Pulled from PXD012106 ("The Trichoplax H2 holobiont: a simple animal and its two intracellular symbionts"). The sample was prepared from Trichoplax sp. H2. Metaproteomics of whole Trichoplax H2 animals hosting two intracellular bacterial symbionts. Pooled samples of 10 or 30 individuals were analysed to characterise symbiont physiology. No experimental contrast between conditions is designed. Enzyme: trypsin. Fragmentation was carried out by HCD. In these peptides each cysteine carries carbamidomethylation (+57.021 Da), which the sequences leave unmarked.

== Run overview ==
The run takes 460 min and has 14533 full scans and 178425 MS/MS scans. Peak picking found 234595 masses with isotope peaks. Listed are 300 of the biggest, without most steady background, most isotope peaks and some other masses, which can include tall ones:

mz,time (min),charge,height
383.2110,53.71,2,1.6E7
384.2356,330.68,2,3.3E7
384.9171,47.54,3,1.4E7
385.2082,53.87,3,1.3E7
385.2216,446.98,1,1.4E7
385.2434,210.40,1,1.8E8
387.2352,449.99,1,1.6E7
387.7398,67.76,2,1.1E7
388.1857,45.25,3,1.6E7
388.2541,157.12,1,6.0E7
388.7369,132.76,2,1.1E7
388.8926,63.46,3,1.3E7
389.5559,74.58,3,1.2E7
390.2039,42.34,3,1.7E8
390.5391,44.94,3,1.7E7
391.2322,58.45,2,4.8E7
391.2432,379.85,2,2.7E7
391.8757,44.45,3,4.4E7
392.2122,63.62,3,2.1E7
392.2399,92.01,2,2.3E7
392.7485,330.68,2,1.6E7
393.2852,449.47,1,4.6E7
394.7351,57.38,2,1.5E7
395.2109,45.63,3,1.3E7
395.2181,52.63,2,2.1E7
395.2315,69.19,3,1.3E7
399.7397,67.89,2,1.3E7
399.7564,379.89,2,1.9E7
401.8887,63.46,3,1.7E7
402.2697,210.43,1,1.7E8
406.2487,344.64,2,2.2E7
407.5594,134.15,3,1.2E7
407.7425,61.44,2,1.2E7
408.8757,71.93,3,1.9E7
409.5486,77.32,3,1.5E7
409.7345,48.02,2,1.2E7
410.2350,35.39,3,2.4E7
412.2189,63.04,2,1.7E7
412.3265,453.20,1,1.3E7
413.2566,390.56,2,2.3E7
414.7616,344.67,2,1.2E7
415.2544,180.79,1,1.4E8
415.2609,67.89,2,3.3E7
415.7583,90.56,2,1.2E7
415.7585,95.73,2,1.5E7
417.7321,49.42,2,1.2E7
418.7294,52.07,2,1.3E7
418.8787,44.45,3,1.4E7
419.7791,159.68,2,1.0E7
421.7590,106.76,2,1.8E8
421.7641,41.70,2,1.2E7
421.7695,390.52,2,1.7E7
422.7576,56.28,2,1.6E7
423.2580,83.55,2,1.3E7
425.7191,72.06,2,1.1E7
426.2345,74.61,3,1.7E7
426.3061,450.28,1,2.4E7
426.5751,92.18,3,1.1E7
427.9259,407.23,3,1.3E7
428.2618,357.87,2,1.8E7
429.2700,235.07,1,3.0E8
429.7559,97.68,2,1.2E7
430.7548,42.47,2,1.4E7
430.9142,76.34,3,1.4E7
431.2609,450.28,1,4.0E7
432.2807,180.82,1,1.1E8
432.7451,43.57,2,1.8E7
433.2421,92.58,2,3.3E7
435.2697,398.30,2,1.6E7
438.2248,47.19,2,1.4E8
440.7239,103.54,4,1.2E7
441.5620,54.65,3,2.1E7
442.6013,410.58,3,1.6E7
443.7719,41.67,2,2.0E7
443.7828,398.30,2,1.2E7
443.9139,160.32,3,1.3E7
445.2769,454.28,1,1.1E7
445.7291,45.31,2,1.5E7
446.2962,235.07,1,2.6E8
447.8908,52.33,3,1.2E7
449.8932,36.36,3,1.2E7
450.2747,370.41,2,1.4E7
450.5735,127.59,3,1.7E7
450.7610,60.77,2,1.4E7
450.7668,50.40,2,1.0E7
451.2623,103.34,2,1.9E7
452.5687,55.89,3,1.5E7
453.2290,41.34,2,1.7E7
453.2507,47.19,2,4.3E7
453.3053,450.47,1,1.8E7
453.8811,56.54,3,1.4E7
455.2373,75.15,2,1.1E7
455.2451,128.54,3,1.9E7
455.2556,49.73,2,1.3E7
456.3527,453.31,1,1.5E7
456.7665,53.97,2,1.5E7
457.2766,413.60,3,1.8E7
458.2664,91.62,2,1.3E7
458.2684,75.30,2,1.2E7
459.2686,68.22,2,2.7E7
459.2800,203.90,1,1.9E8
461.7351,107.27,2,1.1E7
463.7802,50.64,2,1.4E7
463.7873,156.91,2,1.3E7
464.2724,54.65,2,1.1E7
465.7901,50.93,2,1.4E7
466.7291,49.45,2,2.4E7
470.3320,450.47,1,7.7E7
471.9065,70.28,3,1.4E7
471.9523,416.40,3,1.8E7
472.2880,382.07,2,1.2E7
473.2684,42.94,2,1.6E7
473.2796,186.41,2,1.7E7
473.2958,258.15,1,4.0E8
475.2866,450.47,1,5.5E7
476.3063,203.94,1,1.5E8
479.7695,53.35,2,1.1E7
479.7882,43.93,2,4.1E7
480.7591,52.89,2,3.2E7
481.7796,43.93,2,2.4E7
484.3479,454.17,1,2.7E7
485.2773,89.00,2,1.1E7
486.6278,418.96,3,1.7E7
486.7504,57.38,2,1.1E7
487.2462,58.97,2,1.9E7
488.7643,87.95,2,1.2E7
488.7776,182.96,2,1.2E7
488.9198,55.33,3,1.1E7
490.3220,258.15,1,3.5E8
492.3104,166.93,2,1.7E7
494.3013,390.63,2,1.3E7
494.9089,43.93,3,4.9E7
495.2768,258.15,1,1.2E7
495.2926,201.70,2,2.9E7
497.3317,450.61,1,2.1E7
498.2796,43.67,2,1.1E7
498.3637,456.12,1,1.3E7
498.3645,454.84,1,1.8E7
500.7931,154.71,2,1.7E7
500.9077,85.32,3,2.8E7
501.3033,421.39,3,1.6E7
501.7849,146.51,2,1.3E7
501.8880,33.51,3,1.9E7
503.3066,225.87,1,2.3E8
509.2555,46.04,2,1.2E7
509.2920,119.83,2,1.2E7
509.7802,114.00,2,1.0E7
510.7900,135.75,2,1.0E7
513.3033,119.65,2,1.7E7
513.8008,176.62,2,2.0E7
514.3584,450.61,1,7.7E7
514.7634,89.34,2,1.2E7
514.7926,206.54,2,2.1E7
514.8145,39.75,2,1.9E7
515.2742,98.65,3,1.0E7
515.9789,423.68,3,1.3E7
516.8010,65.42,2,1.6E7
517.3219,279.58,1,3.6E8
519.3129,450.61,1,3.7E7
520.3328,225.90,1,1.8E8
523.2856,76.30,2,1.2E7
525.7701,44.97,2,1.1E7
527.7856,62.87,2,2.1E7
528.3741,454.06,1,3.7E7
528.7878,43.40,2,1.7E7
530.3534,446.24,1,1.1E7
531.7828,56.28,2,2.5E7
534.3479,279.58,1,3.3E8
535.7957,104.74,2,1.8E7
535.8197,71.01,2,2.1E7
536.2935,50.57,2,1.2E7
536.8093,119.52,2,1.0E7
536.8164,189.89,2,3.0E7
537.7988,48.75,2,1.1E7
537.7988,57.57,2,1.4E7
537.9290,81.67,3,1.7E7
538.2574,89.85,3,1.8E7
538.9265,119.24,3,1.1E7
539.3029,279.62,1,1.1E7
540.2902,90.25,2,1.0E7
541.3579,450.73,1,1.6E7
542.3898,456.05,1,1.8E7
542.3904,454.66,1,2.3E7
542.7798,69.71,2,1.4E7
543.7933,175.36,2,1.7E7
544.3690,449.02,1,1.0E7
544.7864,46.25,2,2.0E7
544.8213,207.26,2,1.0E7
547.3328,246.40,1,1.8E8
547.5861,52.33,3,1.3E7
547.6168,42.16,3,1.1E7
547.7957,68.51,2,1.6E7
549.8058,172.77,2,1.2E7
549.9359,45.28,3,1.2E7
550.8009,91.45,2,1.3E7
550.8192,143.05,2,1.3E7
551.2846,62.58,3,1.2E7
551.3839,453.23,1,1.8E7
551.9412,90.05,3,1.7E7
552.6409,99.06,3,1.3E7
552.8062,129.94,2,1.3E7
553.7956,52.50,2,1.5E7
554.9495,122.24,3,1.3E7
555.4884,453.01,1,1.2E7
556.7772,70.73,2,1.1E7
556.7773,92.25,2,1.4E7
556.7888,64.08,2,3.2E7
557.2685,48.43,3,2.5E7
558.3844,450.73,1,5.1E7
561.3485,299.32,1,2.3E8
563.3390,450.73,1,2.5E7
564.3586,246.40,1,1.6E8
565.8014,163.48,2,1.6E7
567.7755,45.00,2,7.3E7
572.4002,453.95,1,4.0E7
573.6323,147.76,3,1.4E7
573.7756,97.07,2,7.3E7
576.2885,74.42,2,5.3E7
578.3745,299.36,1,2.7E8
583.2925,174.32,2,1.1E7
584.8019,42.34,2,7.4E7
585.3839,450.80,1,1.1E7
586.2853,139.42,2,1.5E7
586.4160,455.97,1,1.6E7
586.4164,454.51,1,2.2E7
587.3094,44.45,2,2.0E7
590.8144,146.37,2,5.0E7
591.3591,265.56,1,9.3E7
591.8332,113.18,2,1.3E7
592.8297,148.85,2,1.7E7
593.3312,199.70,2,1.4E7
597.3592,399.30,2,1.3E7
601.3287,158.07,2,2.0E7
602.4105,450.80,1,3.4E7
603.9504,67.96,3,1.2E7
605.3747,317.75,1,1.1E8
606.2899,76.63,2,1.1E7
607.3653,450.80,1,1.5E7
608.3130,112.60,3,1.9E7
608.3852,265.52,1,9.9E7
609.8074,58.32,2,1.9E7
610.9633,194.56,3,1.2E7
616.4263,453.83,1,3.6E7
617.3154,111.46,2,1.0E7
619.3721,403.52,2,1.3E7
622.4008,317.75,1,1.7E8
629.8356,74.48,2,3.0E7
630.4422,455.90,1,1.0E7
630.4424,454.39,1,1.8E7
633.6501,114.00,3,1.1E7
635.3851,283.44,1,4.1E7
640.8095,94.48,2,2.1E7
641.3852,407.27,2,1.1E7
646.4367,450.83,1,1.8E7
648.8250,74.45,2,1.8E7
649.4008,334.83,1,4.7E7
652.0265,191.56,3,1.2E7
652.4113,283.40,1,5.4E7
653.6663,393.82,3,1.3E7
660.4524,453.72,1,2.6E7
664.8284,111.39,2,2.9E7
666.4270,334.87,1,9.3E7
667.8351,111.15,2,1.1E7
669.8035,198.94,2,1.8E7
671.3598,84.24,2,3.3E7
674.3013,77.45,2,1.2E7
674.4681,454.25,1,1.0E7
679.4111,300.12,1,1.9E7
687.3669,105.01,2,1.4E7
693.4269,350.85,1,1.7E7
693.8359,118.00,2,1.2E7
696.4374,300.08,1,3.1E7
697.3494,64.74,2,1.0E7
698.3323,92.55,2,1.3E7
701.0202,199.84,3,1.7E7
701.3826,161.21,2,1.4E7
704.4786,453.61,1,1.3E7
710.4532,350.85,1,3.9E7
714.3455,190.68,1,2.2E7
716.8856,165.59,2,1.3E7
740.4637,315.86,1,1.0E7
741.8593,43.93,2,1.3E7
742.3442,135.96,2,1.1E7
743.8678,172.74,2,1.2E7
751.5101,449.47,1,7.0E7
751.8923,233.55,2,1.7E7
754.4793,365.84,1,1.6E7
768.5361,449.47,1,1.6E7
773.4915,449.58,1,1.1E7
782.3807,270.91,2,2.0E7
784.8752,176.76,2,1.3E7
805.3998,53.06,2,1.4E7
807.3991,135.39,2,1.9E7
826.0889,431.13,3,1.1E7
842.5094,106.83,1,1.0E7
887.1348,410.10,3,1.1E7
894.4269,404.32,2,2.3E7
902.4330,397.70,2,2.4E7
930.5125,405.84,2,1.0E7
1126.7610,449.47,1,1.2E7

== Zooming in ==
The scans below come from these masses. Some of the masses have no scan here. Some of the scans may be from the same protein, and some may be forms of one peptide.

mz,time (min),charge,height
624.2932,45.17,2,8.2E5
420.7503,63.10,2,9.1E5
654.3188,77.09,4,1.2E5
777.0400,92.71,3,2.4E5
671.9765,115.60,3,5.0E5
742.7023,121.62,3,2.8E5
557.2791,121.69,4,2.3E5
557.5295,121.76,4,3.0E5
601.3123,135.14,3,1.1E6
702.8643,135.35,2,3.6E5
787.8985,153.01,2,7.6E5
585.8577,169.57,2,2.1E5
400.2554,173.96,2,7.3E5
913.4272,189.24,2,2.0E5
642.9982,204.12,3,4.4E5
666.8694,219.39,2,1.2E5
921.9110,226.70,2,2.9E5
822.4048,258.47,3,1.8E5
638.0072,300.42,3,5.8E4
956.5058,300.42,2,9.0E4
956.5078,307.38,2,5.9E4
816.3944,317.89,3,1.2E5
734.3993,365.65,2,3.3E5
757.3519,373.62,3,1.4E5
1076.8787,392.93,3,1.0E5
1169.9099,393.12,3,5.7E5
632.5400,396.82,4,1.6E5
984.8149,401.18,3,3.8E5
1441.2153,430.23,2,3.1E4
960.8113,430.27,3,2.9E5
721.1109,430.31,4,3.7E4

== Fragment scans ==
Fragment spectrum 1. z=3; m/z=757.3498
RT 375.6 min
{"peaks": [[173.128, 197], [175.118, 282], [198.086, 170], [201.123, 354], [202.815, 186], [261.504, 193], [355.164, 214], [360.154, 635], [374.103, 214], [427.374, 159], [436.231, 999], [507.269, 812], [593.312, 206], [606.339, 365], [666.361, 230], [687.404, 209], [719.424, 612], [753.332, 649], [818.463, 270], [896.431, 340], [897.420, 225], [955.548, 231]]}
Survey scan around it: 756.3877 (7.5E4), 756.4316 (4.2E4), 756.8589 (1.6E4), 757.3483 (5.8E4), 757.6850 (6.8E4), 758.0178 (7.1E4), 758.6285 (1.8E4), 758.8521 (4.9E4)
Leading candidate: no peptide assigned

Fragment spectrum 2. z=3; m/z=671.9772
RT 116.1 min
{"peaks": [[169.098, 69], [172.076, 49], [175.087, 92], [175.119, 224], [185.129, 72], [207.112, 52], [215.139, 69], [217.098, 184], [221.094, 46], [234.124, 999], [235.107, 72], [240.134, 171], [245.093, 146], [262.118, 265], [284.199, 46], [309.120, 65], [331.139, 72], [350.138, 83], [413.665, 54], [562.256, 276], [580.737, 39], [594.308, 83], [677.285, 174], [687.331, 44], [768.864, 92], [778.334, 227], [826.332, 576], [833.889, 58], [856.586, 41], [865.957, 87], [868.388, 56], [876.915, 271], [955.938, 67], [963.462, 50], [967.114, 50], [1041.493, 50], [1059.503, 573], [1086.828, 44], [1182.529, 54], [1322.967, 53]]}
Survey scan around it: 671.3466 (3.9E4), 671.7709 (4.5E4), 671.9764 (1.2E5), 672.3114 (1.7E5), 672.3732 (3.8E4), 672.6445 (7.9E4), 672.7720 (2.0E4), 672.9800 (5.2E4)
Leading candidate: NFSEYGEKPAITDANSDR
Certainty: 99%
Assignments: 175.119 [y1 +R]; 562.256 [y5]; 677.285 [y6 +D]; 778.334 [y7 +T]; 1059.503 [y10 +PAI]; 594.308 [y11(2+) +K]; 687.331 [y13(2+) +GE]; 768.864 [y14(2+) +Y]; 876.915 [y16(2+) +SE]; 262.118 [b2 +NF]; 1041.493 [y10-H2O]; 868.388 [y16-NH3(2+)]; 245.093 [b2-NH3]; 331.139 [b3-H2O]; 234.124 [a2]; 169.098 [internal PA]; 185.129 [internal AI]; 207.112 [internal FS-CO]; 215.139 [internal IT]; 217.098 [internal FS-H2O]; 221.094 [internal YG]; 235.107 [internal FS]

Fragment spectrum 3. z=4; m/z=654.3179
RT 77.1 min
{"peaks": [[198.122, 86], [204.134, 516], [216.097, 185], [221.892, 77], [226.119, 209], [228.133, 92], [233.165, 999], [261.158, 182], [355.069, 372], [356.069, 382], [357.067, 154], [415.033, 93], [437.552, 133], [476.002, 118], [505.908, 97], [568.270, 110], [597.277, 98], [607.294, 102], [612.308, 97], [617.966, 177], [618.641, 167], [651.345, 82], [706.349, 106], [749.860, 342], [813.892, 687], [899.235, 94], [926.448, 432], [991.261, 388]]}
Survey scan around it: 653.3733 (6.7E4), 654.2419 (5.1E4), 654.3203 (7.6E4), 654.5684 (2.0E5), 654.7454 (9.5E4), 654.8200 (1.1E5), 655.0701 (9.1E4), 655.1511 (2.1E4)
Leading candidate: FISAENTPQGASTPTAQETHNKER
Certainty: 90%
Assignments: 607.294 [y10(2+)]; 437.552 [y11(3+) +P]; 706.349 [y12(2+) +T]; 749.860 [y13(2+) +S]; 813.892 [y15(2+) +GA]; 926.448 [y17(2+) +PQ]; 617.966 [y17(3+)]; 261.158 [b2 +FI]; 233.165 [a2]; 198.122 [internal PQ-CO]; 216.097 [internal NT]; 226.119 [internal PQ]

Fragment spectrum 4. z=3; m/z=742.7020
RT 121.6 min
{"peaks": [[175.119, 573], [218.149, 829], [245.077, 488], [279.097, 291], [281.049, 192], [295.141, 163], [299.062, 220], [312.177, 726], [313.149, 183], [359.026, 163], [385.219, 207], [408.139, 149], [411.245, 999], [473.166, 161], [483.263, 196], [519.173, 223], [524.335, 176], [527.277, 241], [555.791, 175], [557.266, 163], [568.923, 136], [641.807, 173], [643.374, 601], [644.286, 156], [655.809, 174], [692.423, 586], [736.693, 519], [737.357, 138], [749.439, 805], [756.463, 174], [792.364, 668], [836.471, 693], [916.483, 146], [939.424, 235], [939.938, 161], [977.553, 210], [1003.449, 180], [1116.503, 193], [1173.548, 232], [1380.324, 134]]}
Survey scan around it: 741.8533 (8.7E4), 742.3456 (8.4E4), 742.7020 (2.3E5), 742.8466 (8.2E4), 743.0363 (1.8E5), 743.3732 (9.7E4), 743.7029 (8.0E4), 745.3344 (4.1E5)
Leading candidate: RIDGDSSQGSIGHCLPNTLAK
Certainty: 90%
Assignments: 218.149 [y2 +AK]; 643.374 [y6]; 756.463 [y7 +L]; 916.483 [y8 +C]; 527.277 [y9(2+) +H]; 555.791 [y10(2+) +G]; 385.219 [b3 +RID]; 557.266 [b5 +GD]; 1003.449 [b10]; 1173.548 [b12 +IG]; 655.809 [b13(2+) +H]; 792.364 [b15(2+) +CL]; 939.424 [b18-H2O(2+)]; 939.938 [b18-NH3(2+)]; 736.693 [p-H2O(3+)]; 295.141 [internal PNT-H2O]; 313.149 [internal PNT]

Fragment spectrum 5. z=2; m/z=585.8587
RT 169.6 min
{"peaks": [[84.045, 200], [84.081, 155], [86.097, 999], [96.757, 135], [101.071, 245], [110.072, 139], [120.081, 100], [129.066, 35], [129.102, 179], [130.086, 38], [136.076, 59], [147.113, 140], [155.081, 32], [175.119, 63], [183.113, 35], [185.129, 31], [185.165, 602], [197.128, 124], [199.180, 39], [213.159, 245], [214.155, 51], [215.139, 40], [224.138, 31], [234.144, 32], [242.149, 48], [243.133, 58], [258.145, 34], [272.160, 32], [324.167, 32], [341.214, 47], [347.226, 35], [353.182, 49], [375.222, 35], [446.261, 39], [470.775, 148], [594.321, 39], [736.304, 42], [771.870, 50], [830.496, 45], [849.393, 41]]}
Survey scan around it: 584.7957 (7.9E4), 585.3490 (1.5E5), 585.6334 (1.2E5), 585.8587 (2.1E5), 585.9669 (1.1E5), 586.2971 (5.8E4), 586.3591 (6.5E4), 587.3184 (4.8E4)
Leading candidate: LVQAGEIIISK
Certainty: 95%
Assignments: 147.113 [y1 +K]; 234.144 [y2 +S]; 347.226 [y3 +I]; 830.496 [y8]; 213.159 [b2 +LV]; 341.214 [b3 +Q]; 129.102 [y1-H2O]; 130.086 [y1-NH3]; 470.775 [y9-H2O(2+)]; 185.165 [a2]; 129.066 [internal AG]; 215.139 [internal EI-CO]; 243.133 [internal EI]; 84.045 [imm E-H2O]; 84.081 [imm K-NH3]; 86.097 [imm L/I]; 101.071 [imm Q]

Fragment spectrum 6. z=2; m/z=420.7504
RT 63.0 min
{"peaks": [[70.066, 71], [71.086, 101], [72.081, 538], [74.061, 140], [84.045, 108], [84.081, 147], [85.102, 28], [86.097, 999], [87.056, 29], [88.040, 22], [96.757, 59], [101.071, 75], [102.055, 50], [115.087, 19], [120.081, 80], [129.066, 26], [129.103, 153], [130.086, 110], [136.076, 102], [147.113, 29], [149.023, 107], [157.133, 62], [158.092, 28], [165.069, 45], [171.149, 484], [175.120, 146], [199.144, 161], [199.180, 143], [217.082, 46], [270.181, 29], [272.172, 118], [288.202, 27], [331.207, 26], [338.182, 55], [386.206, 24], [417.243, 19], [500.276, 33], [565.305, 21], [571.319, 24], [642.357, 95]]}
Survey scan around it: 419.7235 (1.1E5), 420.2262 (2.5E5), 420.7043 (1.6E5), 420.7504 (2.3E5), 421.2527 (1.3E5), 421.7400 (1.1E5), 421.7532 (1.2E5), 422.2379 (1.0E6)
Leading candidate: VVAAVEPR
Certainty: 98%
Assignments: 175.120 [y1 +R]; 272.172 [y2 +P]; 571.319 [y5 +AVE]; 642.357 [y6 +A]; 199.144 [b2 +VV]; 270.181 [b3 +A]; 158.092 [y1-NH3]; 171.149 [a2]; 70.066 [imm P]; 72.081 [imm V]; 84.045 [imm E-H2O]; 102.055 [imm E]

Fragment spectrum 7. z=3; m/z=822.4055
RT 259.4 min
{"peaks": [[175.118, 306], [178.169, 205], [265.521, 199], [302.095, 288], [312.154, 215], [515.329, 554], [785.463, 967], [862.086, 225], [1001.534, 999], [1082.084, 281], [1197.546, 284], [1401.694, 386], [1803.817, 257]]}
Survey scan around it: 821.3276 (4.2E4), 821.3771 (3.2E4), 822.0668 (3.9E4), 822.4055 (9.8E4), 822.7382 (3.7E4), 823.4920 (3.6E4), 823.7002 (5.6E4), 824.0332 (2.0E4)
Leading candidate: QSTQQFELTGEDVSEGNVINLR via the M+1 peak
Certainty: 60%
Assignments: 175.118 [y1 +R]; 515.329 [y4 +INL]; 785.463 [y7 +GNV]; 1001.534 [y9 +SE]; 1401.694 [y13]

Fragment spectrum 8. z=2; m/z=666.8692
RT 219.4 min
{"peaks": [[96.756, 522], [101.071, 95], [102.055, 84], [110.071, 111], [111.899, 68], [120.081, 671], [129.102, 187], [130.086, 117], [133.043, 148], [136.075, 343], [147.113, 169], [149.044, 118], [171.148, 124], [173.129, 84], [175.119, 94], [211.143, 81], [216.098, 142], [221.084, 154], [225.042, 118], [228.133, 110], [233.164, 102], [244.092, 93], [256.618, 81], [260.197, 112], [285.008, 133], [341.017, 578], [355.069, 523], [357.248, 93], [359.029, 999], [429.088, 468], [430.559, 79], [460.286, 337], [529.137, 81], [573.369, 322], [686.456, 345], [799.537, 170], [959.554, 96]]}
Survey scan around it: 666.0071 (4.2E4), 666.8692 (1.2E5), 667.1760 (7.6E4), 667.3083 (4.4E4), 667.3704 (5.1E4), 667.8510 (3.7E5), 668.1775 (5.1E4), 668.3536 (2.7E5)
Leading candidate: ASTNCIILAITR
Certainty: 99%
Assignments: 175.119 [y1 +R]; 460.286 [y4 +AIT]; 573.369 [y5 +L]; 686.456 [y6 +I]; 799.537 [y7 +I]; 959.554 [y8 +C]; 133.043 [imm C(cam)]

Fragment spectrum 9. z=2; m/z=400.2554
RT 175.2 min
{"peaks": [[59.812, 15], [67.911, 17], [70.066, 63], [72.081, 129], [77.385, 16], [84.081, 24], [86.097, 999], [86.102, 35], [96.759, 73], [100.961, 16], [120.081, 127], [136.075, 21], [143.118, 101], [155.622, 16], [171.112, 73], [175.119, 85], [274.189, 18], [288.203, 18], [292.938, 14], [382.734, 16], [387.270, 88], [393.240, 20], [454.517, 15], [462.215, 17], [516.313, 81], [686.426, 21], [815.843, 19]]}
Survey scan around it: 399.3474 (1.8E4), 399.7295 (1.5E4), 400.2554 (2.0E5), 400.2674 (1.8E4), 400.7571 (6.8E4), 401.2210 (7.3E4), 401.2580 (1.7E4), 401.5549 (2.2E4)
Leading candidate: LGLELVR
Certainty: 90%
Assignments: 175.119 [y1 +R]; 274.189 [y2 +V]; 387.270 [y3 +L]; 516.313 [y4 +E]; 686.426 [y6 +GL]; 171.112 [b2 +LG]; 143.118 [a2]; 72.081 [imm V]; 86.097 [imm L/I]

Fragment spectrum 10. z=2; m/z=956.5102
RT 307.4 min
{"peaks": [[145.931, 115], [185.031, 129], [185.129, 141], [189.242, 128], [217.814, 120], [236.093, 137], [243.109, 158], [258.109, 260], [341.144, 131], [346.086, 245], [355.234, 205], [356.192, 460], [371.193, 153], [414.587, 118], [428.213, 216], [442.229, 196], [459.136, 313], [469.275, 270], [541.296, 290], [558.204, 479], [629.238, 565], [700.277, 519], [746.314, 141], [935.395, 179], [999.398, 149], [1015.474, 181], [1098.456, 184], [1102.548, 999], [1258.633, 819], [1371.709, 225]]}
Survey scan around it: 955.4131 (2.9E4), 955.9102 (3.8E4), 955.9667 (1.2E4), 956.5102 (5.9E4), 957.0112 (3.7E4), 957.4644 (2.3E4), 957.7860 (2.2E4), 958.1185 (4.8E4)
Leading candidate: IADAAVIGVPDFEAGELPK
Certainty: 90%
Assignments: 1102.548 [y10]; 1258.633 [y12 +GV]; 1371.709 [y13 +I]; 185.129 [b2 +IA]; 371.193 [b4 +DA]; 442.229 [b5 +A]; 541.296 [b6 +V]; 258.109 [internal ADA]; 355.234 [internal AAVI]

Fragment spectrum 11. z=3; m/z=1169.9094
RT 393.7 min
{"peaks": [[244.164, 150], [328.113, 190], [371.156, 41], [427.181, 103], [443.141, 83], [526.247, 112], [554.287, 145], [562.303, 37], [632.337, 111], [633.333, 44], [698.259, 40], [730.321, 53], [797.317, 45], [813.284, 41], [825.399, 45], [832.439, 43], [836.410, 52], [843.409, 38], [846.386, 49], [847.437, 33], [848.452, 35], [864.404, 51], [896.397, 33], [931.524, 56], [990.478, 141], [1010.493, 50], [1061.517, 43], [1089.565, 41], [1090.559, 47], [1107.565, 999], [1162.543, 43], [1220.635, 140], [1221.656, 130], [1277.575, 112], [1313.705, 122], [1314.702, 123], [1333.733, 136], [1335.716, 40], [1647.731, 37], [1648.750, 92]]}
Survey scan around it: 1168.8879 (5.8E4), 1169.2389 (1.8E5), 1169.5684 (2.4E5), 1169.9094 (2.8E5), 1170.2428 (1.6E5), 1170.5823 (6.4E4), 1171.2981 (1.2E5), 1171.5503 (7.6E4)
Leading candidate: LLEDDGSLFATDPSADPDDVVLIPYSSGTTGLPK via the M+2 peak
Certainty: 90%
Assignments: 244.164 [y2 +PK]; 847.437 [y9]; 1107.565 [y11 +PY]; 554.287 [y11(2+)]; 1220.635 [y12 +I]; 1333.733 [y13 +L]; 730.321 [b7]; 843.409 [b8 +L]; 990.478 [b9 +F]; 1061.517 [b10 +A]; 1162.543 [b11 +T]; 1277.575 [b12 +D]; 1647.731 [b16]; 1089.565 [y11-H2O]; 1090.559 [y11-NH3]; 825.399 [b8-H2O]; 328.113 [internal DPD]; 371.156 [internal DPSA]; 427.181 [internal PDDV]; 443.141 [internal DPDD]; 526.247 [internal PDDVV]

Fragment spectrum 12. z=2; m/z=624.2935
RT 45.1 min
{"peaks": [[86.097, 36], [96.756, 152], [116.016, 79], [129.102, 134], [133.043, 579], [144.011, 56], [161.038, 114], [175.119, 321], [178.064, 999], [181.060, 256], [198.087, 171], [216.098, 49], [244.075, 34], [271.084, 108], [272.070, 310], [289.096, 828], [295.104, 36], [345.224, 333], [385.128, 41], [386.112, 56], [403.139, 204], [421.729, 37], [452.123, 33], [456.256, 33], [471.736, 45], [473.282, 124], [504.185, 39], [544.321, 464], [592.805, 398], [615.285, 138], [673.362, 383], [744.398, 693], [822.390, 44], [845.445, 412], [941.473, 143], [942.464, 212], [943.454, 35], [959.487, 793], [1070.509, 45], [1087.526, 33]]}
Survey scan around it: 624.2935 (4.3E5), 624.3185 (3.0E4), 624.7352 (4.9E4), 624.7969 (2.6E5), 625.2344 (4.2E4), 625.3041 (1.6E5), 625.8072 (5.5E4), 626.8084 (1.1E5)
Leading candidate: CQNTAEAQGIR
Certainty: 99%
Assignments: 175.119 [y1 +R]; 345.224 [y3 +GI]; 473.282 [y4 +Q]; 544.321 [y5 +A]; 673.362 [y6 +E]; 744.398 [y7 +A]; 845.445 [y8 +T]; 959.487 [y9 +N]; 289.096 [b2 +CQ]; 403.139 [b3 +N]; 504.185 [b4 +T]; 456.256 [y4-NH3]; 941.473 [y9-H2O]; 942.464 [y9-NH3]; 471.736 [y9-NH3(2+)]; 271.084 [b2-H2O]; 272.070 [b2-NH3]; 385.128 [b3-H2O]; 386.112 [b3-NH3]; 133.043 [a1]; 615.285 [p-H2O(2+)]; 198.087 [internal NT-H2O]; 216.098 [internal NT]; 86.097 [imm L/I]

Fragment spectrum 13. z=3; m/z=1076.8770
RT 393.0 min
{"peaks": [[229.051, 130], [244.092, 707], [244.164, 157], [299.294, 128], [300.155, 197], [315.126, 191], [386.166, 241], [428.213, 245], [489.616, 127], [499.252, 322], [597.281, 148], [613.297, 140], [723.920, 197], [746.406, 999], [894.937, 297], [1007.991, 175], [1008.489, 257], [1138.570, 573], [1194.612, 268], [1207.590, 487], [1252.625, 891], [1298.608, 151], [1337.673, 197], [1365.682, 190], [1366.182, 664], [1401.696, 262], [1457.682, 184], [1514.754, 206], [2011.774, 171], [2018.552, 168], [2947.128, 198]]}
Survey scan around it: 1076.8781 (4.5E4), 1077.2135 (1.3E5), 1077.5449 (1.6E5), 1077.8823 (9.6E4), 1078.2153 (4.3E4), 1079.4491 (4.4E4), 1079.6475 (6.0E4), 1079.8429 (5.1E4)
Leading candidate: AIDQAGGIDLFLGGIGTDGHIAFNEPGSSLASK
Certainty: 90%
Assignments: 746.406 [y8]; 1207.590 [y12]; 1514.754 [y15 +GHI]; 1007.991 [y21(2+)]; 1194.612 [y24(2+) +LFL]; 1365.682 [y28(2+)]; 300.155 [b3 +AID]; 428.213 [b4 +Q]; 499.252 [b5 +A]; 613.297 [b7 +GG]; 1008.489 [y21(2+)+i]

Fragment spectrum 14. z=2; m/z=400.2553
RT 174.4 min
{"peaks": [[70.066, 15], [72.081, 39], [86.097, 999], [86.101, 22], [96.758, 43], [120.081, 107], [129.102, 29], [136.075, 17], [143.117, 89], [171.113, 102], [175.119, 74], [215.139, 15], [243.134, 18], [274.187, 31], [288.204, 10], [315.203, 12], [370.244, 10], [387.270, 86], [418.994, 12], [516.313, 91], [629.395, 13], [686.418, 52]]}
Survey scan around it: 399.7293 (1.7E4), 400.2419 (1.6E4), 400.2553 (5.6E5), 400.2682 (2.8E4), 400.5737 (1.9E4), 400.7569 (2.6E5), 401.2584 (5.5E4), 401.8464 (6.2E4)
Same precursor as scan 9. Shared peaks include that scan's b2, y1, y2, y3, y4 and y6.
Leading candidate: LGLELVR
Certainty: 95%
Assignments: 175.119 [y1 +R]; 274.187 [y2 +V]; 387.270 [y3 +L]; 516.313 [y4 +E]; 629.395 [y5 +L]; 315.203 [y5(2+)]; 686.418 [y6 +G]; 171.113 [b2 +LG]; 370.244 [y3-NH3]; 143.117 [a2]; 215.139 [internal LE-CO]; 243.134 [internal LE]; 72.081 [imm V]; 86.097 [imm L/I]

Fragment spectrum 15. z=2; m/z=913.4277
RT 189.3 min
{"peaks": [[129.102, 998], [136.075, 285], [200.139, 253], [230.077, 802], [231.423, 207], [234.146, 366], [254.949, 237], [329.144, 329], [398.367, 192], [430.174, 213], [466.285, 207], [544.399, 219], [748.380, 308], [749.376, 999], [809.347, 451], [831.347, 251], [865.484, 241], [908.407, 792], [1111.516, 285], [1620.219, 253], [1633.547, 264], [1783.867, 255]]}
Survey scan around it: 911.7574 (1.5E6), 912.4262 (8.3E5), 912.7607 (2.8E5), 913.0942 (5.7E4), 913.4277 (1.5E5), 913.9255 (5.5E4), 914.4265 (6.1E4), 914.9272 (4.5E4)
Leading candidate: NDVSFNQLVTEM[Oxidation]QER
Certainty: 90%
Assignments: 809.347 [y6]; 908.407 [y7 +V]; 230.077 [b2 +ND]; 329.144 [b3 +V]

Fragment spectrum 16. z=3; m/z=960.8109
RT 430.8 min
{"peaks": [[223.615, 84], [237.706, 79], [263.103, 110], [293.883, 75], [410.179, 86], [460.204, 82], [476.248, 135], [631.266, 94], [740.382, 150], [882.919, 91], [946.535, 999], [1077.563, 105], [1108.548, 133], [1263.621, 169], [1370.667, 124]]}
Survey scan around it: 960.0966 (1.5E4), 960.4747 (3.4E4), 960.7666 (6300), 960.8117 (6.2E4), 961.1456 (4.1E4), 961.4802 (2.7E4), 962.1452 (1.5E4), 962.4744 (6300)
Leading candidate: SPALEELPDGVFDFVDAMPFLIEATR via the M+1 peak
Certainty: 90%
Assignments: 476.248 [y4]; 946.535 [y8]; 1077.563 [y9 +M]; 1263.621 [y11 +DA]; 740.382 [b7]; 1108.548 [b11]; 1370.667 [b13 +FD]; 263.103 [internal FD]

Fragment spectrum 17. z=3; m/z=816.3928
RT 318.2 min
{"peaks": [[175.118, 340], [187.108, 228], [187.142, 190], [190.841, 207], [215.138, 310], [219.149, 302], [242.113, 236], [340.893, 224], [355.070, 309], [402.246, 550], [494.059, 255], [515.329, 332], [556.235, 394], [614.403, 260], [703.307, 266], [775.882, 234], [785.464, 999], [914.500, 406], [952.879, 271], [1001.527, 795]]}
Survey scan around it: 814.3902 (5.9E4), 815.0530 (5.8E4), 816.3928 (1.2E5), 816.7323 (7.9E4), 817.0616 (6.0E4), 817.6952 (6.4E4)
Leading candidate: [Gln->pyro-Glu]-QSTQQFELTGEDVSEGNVINLR
Certainty: 90%
Assignments: 175.118 [y1 +R]; 402.246 [y3 +NL]; 515.329 [y4 +I]; 614.403 [y5 +V]; 785.464 [y7 +GN]; 914.500 [y8 +E]; 1001.527 [y9 +S]; 556.235 [b5]; 703.307 [b6 +F]; 187.108 [internal VS]; 187.142 [internal LT-CO]; 215.138 [internal LT]

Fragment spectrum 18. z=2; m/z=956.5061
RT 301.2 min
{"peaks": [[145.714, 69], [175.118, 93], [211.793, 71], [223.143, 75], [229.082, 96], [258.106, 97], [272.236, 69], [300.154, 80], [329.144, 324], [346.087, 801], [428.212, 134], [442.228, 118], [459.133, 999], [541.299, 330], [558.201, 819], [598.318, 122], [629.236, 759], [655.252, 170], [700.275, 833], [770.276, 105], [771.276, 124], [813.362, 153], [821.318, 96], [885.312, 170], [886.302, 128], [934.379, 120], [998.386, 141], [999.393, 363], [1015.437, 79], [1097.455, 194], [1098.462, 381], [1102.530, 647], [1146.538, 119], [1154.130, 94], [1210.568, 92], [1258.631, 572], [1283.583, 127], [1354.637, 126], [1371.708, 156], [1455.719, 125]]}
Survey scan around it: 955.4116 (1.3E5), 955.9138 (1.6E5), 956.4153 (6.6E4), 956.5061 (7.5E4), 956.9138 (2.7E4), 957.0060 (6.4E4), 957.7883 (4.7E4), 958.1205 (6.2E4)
Same precursor as scan 10, but 6 min earlier. Recurring here: that scan's b5, b6, y10, y12 and y13.
Leading candidate: IADAAVIGVPDFEAGELPK
Certainty: 90%
Assignments: 1102.530 [y10]; 1258.631 [y12 +GV]; 1371.708 [y13 +I]; 300.154 [b3 +IAD]; 442.228 [b5 +AA]; 541.299 [b6 +V]

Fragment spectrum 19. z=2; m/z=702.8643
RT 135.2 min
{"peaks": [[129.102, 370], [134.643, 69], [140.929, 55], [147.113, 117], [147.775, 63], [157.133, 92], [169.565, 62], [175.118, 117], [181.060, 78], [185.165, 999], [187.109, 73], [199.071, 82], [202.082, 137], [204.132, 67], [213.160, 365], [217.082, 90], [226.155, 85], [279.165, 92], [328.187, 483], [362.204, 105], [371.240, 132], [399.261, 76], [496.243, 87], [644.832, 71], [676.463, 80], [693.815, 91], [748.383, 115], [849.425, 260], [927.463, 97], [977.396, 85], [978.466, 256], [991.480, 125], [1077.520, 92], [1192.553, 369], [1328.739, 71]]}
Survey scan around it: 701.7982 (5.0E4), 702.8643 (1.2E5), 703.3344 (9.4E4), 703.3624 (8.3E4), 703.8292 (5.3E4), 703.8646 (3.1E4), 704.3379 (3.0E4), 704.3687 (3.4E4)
Leading candidate: IVDVETGESLGTGK
Certainty: 99%
Assignments: 147.113 [y1 +K]; 204.132 [y2 +G]; 362.204 [y4 +GT]; 748.383 [y8]; 849.425 [y9 +T]; 978.466 [y10 +E]; 1192.553 [y12 +DV]; 213.160 [b2 +IV]; 328.187 [b3 +D]; 129.102 [y1-H2O]; 187.109 [y2-NH3]; 185.165 [a2]; 199.071 [internal ES-H2O]; 217.082 [internal ES]

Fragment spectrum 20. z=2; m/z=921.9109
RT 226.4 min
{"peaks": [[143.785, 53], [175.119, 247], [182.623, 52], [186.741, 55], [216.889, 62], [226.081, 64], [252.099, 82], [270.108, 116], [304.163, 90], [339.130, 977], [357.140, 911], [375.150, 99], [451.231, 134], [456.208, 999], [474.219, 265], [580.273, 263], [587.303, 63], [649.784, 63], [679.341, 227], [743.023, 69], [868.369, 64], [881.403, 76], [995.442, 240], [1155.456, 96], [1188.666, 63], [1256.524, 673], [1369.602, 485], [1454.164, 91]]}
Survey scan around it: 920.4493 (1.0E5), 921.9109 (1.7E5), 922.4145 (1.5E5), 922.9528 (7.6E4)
Leading candidate: [Acetyl]-ASSSVITCNSDVEFER
Certainty: 99%
Assignments: 175.119 [y1 +R]; 304.163 [y2 +E]; 451.231 [y3 +F]; 580.273 [y4 +E]; 679.341 [y5 +V]; 881.403 [y7 +SD]; 995.442 [y8 +N]; 1256.524 [y10 +TC]; 1369.602 [y11 +I]; 375.150 [b4]; 474.219 [b5 +V]; 587.303 [b6 +I]; 270.108 [b3-H2O]; 357.140 [b4-H2O]; 456.208 [b5-H2O]

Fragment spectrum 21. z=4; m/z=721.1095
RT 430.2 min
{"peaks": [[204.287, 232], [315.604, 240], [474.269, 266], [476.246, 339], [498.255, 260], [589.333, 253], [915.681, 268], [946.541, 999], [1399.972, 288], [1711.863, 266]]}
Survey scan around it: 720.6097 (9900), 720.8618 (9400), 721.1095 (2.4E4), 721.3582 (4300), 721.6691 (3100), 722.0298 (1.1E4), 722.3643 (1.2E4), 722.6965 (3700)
Leading candidate: SPALEELPDGVFDFVDAMPFLIEATR via the M+2 peak
Certainty: 60%
Assignments: 476.246 [y4]; 589.333 [y5 +I]; 946.541 [y8 +PFL]; 498.255 [b5]

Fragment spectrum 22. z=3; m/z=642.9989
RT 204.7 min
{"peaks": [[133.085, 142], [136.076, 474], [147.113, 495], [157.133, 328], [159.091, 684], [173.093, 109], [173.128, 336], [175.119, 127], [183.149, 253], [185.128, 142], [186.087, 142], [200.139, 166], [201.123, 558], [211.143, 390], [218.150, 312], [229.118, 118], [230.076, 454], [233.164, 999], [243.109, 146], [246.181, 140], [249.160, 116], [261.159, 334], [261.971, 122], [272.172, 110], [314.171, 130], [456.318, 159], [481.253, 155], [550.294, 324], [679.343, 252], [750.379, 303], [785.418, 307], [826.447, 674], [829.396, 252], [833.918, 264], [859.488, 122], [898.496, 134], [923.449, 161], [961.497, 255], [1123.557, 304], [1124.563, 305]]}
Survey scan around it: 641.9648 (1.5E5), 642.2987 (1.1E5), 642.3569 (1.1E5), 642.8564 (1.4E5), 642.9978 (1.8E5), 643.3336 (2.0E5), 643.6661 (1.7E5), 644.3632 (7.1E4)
Leading candidate: LFTNQTVSLDFDKAEAK
Certainty: 90%
Assignments: 147.113 [y1 +K]; 218.150 [y2 +A]; 923.449 [y8]; 1123.557 [y10 +SL]; 833.918 [y15(2+)]; 261.159 [b2 +LF]; 200.139 [y2-H2O]; 201.123 [y2-NH3]; 233.164 [a2]; 1124.563 [y10+i]

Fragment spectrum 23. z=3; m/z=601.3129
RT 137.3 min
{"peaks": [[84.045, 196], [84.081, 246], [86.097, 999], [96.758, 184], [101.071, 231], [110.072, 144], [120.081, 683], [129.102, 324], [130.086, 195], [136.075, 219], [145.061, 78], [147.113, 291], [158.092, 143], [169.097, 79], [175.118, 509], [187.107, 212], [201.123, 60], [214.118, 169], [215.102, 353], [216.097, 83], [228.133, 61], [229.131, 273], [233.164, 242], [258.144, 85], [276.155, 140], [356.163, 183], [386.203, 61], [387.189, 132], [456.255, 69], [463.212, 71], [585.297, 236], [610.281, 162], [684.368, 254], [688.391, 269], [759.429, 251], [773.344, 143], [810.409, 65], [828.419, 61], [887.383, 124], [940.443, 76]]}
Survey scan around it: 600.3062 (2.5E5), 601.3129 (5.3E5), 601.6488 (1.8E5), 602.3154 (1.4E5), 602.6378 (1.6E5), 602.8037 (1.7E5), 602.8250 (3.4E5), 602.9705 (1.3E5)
Leading candidate: ARIDEVSGSQAGLLEEK
Certainty: 99%
Assignments: 147.113 [y1 +K]; 276.155 [y2 +E]; 688.391 [y6]; 759.429 [y7 +A]; 456.255 [b4]; 585.297 [b5 +E]; 684.368 [b6 +V]; 386.203 [b7(2+) +S]; 828.419 [b8 +G]; 129.102 [y1-H2O]; 130.086 [y1-NH3]; 258.144 [y2-H2O]; 387.189 [y3-H2O]; 810.409 [b8-H2O]; 84.045 [imm E-H2O]; 84.081 [imm K-NH3]; 86.097 [imm L/I]; 101.071 [imm Q]

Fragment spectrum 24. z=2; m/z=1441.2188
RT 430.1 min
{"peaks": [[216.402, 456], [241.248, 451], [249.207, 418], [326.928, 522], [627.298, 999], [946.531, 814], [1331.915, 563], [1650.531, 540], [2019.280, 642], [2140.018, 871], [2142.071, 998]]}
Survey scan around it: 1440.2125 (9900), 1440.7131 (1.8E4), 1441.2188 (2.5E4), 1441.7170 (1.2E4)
Leading candidate: SPALEELPDGVFDFVDAMPFLIEATR via the M+2 peak
Certainty: 60%
Assignments: 946.531 [y8]; 2140.018 [y19]; 627.298 [b6]

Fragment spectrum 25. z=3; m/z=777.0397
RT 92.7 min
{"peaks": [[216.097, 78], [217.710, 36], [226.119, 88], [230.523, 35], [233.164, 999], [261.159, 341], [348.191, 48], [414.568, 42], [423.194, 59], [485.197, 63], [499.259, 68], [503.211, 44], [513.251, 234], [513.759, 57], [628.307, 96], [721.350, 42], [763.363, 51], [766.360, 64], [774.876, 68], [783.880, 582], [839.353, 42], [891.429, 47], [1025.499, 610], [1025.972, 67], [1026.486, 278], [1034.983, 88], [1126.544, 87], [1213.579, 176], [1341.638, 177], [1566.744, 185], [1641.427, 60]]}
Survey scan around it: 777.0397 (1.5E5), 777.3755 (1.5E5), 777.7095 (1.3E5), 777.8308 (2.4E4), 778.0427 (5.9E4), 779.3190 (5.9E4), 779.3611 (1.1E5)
Leading candidate: FISAENTPQGASTPTAQETHNK
Certainty: 99%
Assignments: 499.259 [y4]; 628.307 [y5 +E]; 1025.499 [y9]; 513.251 [y9(2+)]; 1126.544 [y10 +T]; 1213.579 [y11 +S]; 1341.638 [y13 +GA]; 1566.744 [y15 +PQ]; 783.880 [y15(2+)]; 891.429 [y17(2+) +NT]; 261.159 [b2 +FI]; 348.191 [b3 +S]; 763.363 [b7]; 1034.983 [b20(2+)]; 774.876 [y15-H2O(2+)]; 1025.972 [b20-H2O(2+)]; 233.164 [a2]; 216.097 [internal NT]; 226.119 [internal PQ]

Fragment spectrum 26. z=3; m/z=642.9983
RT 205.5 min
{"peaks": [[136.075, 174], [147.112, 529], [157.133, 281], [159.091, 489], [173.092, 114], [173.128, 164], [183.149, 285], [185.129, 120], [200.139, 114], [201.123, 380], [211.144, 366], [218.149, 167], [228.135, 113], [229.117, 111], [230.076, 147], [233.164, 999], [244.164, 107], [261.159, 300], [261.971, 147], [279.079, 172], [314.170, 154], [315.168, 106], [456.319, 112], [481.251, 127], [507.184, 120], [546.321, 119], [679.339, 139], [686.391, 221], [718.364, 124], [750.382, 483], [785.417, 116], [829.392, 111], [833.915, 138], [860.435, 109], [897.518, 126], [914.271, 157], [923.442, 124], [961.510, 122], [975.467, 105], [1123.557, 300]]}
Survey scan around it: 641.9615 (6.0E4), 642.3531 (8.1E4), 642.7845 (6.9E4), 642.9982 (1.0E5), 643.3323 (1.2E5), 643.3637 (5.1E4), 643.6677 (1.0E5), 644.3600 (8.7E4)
The same precursor as scan 22. Recurring here: that scan's b2, y1, y2, y8, y10 and y15(2+).
Leading candidate: LFTNQTVSLDFDKAEAK
Certainty: 90%
Assignments: 147.112 [y1 +K]; 218.149 [y2 +A]; 546.321 [y5 +KAE]; 923.442 [y8 +DFD]; 1123.557 [y10 +SL]; 833.915 [y15(2+)]; 261.159 [b2 +LF]; 200.139 [y2-H2O]; 201.123 [y2-NH3]; 233.164 [a2]; 315.168 [internal DKA]

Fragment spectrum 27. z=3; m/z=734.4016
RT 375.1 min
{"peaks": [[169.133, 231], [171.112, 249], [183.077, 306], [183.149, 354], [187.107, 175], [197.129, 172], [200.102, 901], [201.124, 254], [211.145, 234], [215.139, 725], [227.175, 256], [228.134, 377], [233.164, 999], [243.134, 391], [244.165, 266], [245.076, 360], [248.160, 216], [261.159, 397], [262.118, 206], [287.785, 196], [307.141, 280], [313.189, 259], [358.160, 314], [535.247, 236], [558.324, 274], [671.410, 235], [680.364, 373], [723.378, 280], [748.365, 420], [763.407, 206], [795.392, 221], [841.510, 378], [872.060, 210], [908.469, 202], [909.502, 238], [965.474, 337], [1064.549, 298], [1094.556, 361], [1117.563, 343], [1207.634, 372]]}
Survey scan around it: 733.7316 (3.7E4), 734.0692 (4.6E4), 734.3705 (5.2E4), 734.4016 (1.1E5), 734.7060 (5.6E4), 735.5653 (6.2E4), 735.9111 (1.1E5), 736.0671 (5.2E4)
Leading candidate: YKGFQVPPAELEGILISNPK via the M+1 peak
Certainty: 80%
Assignments: 244.165 [y2 +PK]; 558.324 [y5 +ISN]; 671.410 [y6 +L]; 841.510 [y8 +GI]; 723.378 [b6]; 1117.563 [b10]

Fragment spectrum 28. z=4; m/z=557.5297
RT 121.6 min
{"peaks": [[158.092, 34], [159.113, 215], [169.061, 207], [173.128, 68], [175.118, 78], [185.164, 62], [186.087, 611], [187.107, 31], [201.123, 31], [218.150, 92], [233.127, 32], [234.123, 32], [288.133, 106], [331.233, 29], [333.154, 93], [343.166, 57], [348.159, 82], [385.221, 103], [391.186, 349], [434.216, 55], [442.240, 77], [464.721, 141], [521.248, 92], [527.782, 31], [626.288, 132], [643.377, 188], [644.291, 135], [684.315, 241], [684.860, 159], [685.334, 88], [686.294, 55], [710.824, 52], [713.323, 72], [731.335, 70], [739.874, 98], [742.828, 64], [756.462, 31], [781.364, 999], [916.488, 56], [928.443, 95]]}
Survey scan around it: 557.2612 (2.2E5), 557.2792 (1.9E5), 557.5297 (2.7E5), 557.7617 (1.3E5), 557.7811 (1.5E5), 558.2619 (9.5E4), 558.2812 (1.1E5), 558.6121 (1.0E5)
Leading candidate: RIDGDSSQGSIGHCLPNTLAK via the M+1 peak
Certainty: 90%
Assignments: 218.150 [y2 +AK]; 331.233 [y3 +L]; 643.377 [y6 +PNT]; 756.462 [y7 +L]; 916.488 [y8 +C]; 385.221 [b3 +RID]; 442.240 [b4 +G]; 644.291 [b6 +DS]; 731.335 [b7 +S]; 201.123 [y2-NH3]; 739.874 [y14-NH3(2+)]; 626.288 [b6-H2O]; 713.323 [b7-H2O]

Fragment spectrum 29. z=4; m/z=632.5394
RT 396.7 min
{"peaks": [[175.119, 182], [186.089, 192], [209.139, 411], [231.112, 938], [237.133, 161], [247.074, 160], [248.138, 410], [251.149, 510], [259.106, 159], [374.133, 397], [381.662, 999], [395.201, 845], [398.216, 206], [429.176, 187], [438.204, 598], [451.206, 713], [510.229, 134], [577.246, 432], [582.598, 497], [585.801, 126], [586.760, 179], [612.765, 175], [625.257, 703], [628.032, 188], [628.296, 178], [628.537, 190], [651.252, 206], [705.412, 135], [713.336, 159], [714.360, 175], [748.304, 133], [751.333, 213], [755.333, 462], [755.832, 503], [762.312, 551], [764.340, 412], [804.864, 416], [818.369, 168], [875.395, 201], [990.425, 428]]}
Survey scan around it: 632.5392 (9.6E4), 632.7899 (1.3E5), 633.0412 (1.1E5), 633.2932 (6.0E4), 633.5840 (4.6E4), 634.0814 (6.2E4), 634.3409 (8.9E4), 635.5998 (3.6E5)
Leading candidate: QFDMFLHVGDIAYDLHDDYGR
Certainty: 99%
Assignments: 175.119 [y1 +R]; 395.201 [y3 +YG]; 510.229 [y4 +D]; 625.257 [y5 +D]; 762.312 [y6 +H]; 381.662 [y6(2+)]; 875.395 [y7 +L]; 438.204 [y7(2+)]; 990.425 [y8 +D]; 577.246 [y9(2+) +Y]; 612.765 [y10(2+) +A]; 755.333 [y13(2+) +GDI]; 804.864 [y14(2+) +V]; 582.598 [y15(3+) +H]; 751.333 [y19(3+)]; 259.106 [b2-NH3]; 374.133 [b3-NH3]; 651.252 [b5-H2O]; 764.340 [b6-H2O]; 451.206 [b7-H2O(2+)]; 586.760 [b10-H2O(2+)]; 248.138 [a2]; 628.032 [p-H2O(4+)]; 209.139 [internal HV-CO]; 237.133 [internal HV]; 247.074 [internal DM]; 251.149 [internal LH]; 398.216 [internal FLH]; 755.832 [y13(2+)+i]

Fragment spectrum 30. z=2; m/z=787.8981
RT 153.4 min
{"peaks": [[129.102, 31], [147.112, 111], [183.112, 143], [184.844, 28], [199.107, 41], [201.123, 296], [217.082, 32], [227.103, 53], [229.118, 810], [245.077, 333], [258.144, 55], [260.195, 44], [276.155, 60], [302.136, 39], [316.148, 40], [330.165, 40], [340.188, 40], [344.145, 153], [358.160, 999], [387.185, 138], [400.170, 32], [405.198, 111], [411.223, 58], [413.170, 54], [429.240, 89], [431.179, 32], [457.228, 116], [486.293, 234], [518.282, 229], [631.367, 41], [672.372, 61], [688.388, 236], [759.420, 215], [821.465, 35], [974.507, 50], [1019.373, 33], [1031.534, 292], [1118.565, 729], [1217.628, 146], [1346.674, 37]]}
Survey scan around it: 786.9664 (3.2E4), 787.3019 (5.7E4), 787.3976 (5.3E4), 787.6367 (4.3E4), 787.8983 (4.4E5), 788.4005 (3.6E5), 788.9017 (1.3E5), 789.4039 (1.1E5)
Compared with scan 23, this peptide measures about 227.14 Da lighter. Recurring here: that scan's y1, y2, y6 and y7. Moved by the same mass: scan 23's b4 to 229.118 (b2 here), b5 to 358.160 (b3 here), b6 to 457.228 (b4 here).
Leading candidate: IDEVSGSQAGLLEEK
Certainty: 99%
Assignments: 147.112 [y1 +K]; 276.155 [y2 +E]; 405.198 [y3 +E]; 518.282 [y4 +L]; 631.367 [y5 +L]; 688.388 [y6 +G]; 759.420 [y7 +A]; 974.507 [y9 +SQ]; 1031.534 [y10 +G]; 1118.565 [y11 +S]; 1217.628 [y12 +V]; 1346.674 [y13 +E]; 229.118 [b2 +ID]; 358.160 [b3 +E]; 457.228 [b4 +V]; 129.102 [y1-H2O]; 258.144 [y2-H2O]; 387.185 [y3-H2O]; 201.123 [a2]; 330.165 [a3]; 217.082 [internal DE-CO]; 245.077 [internal DE]; 316.148 [internal EVS]; 344.145 [internal DEV]; 431.179 [internal DEVS]

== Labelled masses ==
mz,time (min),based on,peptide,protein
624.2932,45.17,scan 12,CQNTAEAQGIR,Thioredoxin-like protein 1 (B3S7S6)
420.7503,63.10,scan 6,VVAAVEPR,Cyclic nucleotide-binding domain-containing protein (B3RV15)
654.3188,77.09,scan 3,FISAENTPQGASTPTAQETHNKER,Cyclic nucleotide-binding domain-containing protein (B3RV15)
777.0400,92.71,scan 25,FISAENTPQGASTPTAQETHNK,Cyclic nucleotide-binding domain-containing protein (B3RV15)
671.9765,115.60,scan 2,NFSEYGEKPAITDANSDR,Luciferin 4-monooxygenase (B3RK46)
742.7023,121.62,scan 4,RIDGDSSQGSIGHCLPNTLAK,Luciferin 4-monooxygenase (B3RK46)
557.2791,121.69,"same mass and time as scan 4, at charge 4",RIDGDSSQGSIGHCLPNTLAK,Luciferin 4-monooxygenase (B3RK46)
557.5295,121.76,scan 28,RIDGDSSQGSIGHCLPNTLAK via the M+1 peak,Luciferin 4-monooxygenase (B3RK46)
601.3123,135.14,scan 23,ARIDEVSGSQAGLLEEK,Thioredoxin-like protein 1 (B3S7S6)
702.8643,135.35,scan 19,IVDVETGESLGTGK,Luciferin 4-monooxygenase (B3RK46)
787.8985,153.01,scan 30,IDEVSGSQAGLLEEK,Thioredoxin-like protein 1 (B3S7S6)
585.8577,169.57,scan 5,LVQAGEIIISK,Cyclic nucleotide-binding domain-containing protein (B3RV15)
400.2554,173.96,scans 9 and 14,LGLELVR,Luciferin 4-monooxygenase (B3RK46)
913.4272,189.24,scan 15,NDVSFNQLVTEM[Oxidation]QER,Calcineurin-like phosphoesterase domain-containing protein (B3RSN1)
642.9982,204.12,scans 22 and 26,LFTNQTVSLDFDKAEAK,Thioredoxin-like protein 1 (B3S7S6)
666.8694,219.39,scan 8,ASTNCIILAITR,Cyclic nucleotide-binding domain-containing protein (B3RV15)
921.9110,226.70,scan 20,[Acetyl]-ASSSVITCNSDVEFER,Thioredoxin-like protein 1 (B3S7S6)
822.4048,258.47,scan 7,QSTQQFELTGEDVSEGNVINLR via the M+1 peak (uncertain),"Thioredoxin-like protein 1 (B3S7S6), if the peptide is right"
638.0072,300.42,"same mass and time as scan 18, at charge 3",IADAAVIGVPDFEAGELPK,Luciferin 4-monooxygenase (B3RK46)
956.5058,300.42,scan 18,IADAAVIGVPDFEAGELPK,Luciferin 4-monooxygenase (B3RK46)
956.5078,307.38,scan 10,IADAAVIGVPDFEAGELPK,Luciferin 4-monooxygenase (B3RK46)
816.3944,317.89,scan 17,[Gln->pyro-Glu]-QSTQQFELTGEDVSEGNVINLR,Thioredoxin-like protein 1 (B3S7S6)
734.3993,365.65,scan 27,YKGFQVPPAELEGILISNPK via the M+1 peak (uncertain),"Luciferin 4-monooxygenase (B3RK46), if the peptide is right"
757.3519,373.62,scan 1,unknown,-
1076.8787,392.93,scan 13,AIDQAGGIDLFLGGIGTDGHIAFNEPGSSLASK,Glucosamine-6-phosphate isomerase (B3SD61)
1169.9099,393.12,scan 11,LLEDDGSLFATDPSADPDDVVLIPYSSGTTGLPK via the M+2 peak,Luciferin 4-monooxygenase (B3RK46)
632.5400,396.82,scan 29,QFDMFLHVGDIAYDLHDDYGR,Calcineurin-like phosphoesterase domain-containing protein (B3RSN1)
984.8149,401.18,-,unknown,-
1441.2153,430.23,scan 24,SPALEELPDGVFDFVDAMPFLIEATR via the M+2 peak (uncertain),"Cyclic nucleotide-binding domain-containing protein (B3RV15), if the peptide is right"
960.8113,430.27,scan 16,SPALEELPDGVFDFVDAMPFLIEATR via the M+1 peak,Cyclic nucleotide-binding domain-containing protein (B3RV15)
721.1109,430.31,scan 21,SPALEELPDGVFDFVDAMPFLIEATR via the M+2 peak (uncertain),"Cyclic nucleotide-binding domain-containing protein (B3RV15), if the peptide is right"

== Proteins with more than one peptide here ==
- Scans 2, 4, 9, 10, 11, 14, 18, 19 and 28: 6 peptides of Luciferin 4-monooxygenase (TRIADDRAFT_20283, B3RK46, Trichoplax adhaerens). These scans cover residues 29-46, 160-193, 318-324, 344-378 and 456-474 of its 536 residues. Scan 27 may belong here too.
- Scans 3, 5, 6, 8, 16 and 25: 6 peptides of Cyclic nucleotide-binding domain-containing protein (TRIADDRAFT_55492, B3RV15, Trichoplax adhaerens). These scans cover residues 66-89, 148-173, 179-186, 249-260 and 337-347 of its 443 residues. Scans 21 and 24 may belong here too.
- Scans 12, 17, 20, 22, 23, 26 and 30: 6 peptides of Thioredoxin-like protein 1 (TRIADDRAFT_30625, B3S7S6, Trichoplax adhaerens). These scans cover residues 2-17, 67-77, 89-105 and 199-237 of its 292 residues. Scan 7 may belong here too.
- Scans 15 and 29: 2 peptides of Calcineurin-like phosphoesterase domain-containing protein (TRIADDRAFT_54665, B3RSN1, Trichoplax adhaerens). These scans cover residues 15-50 of its 211 residues.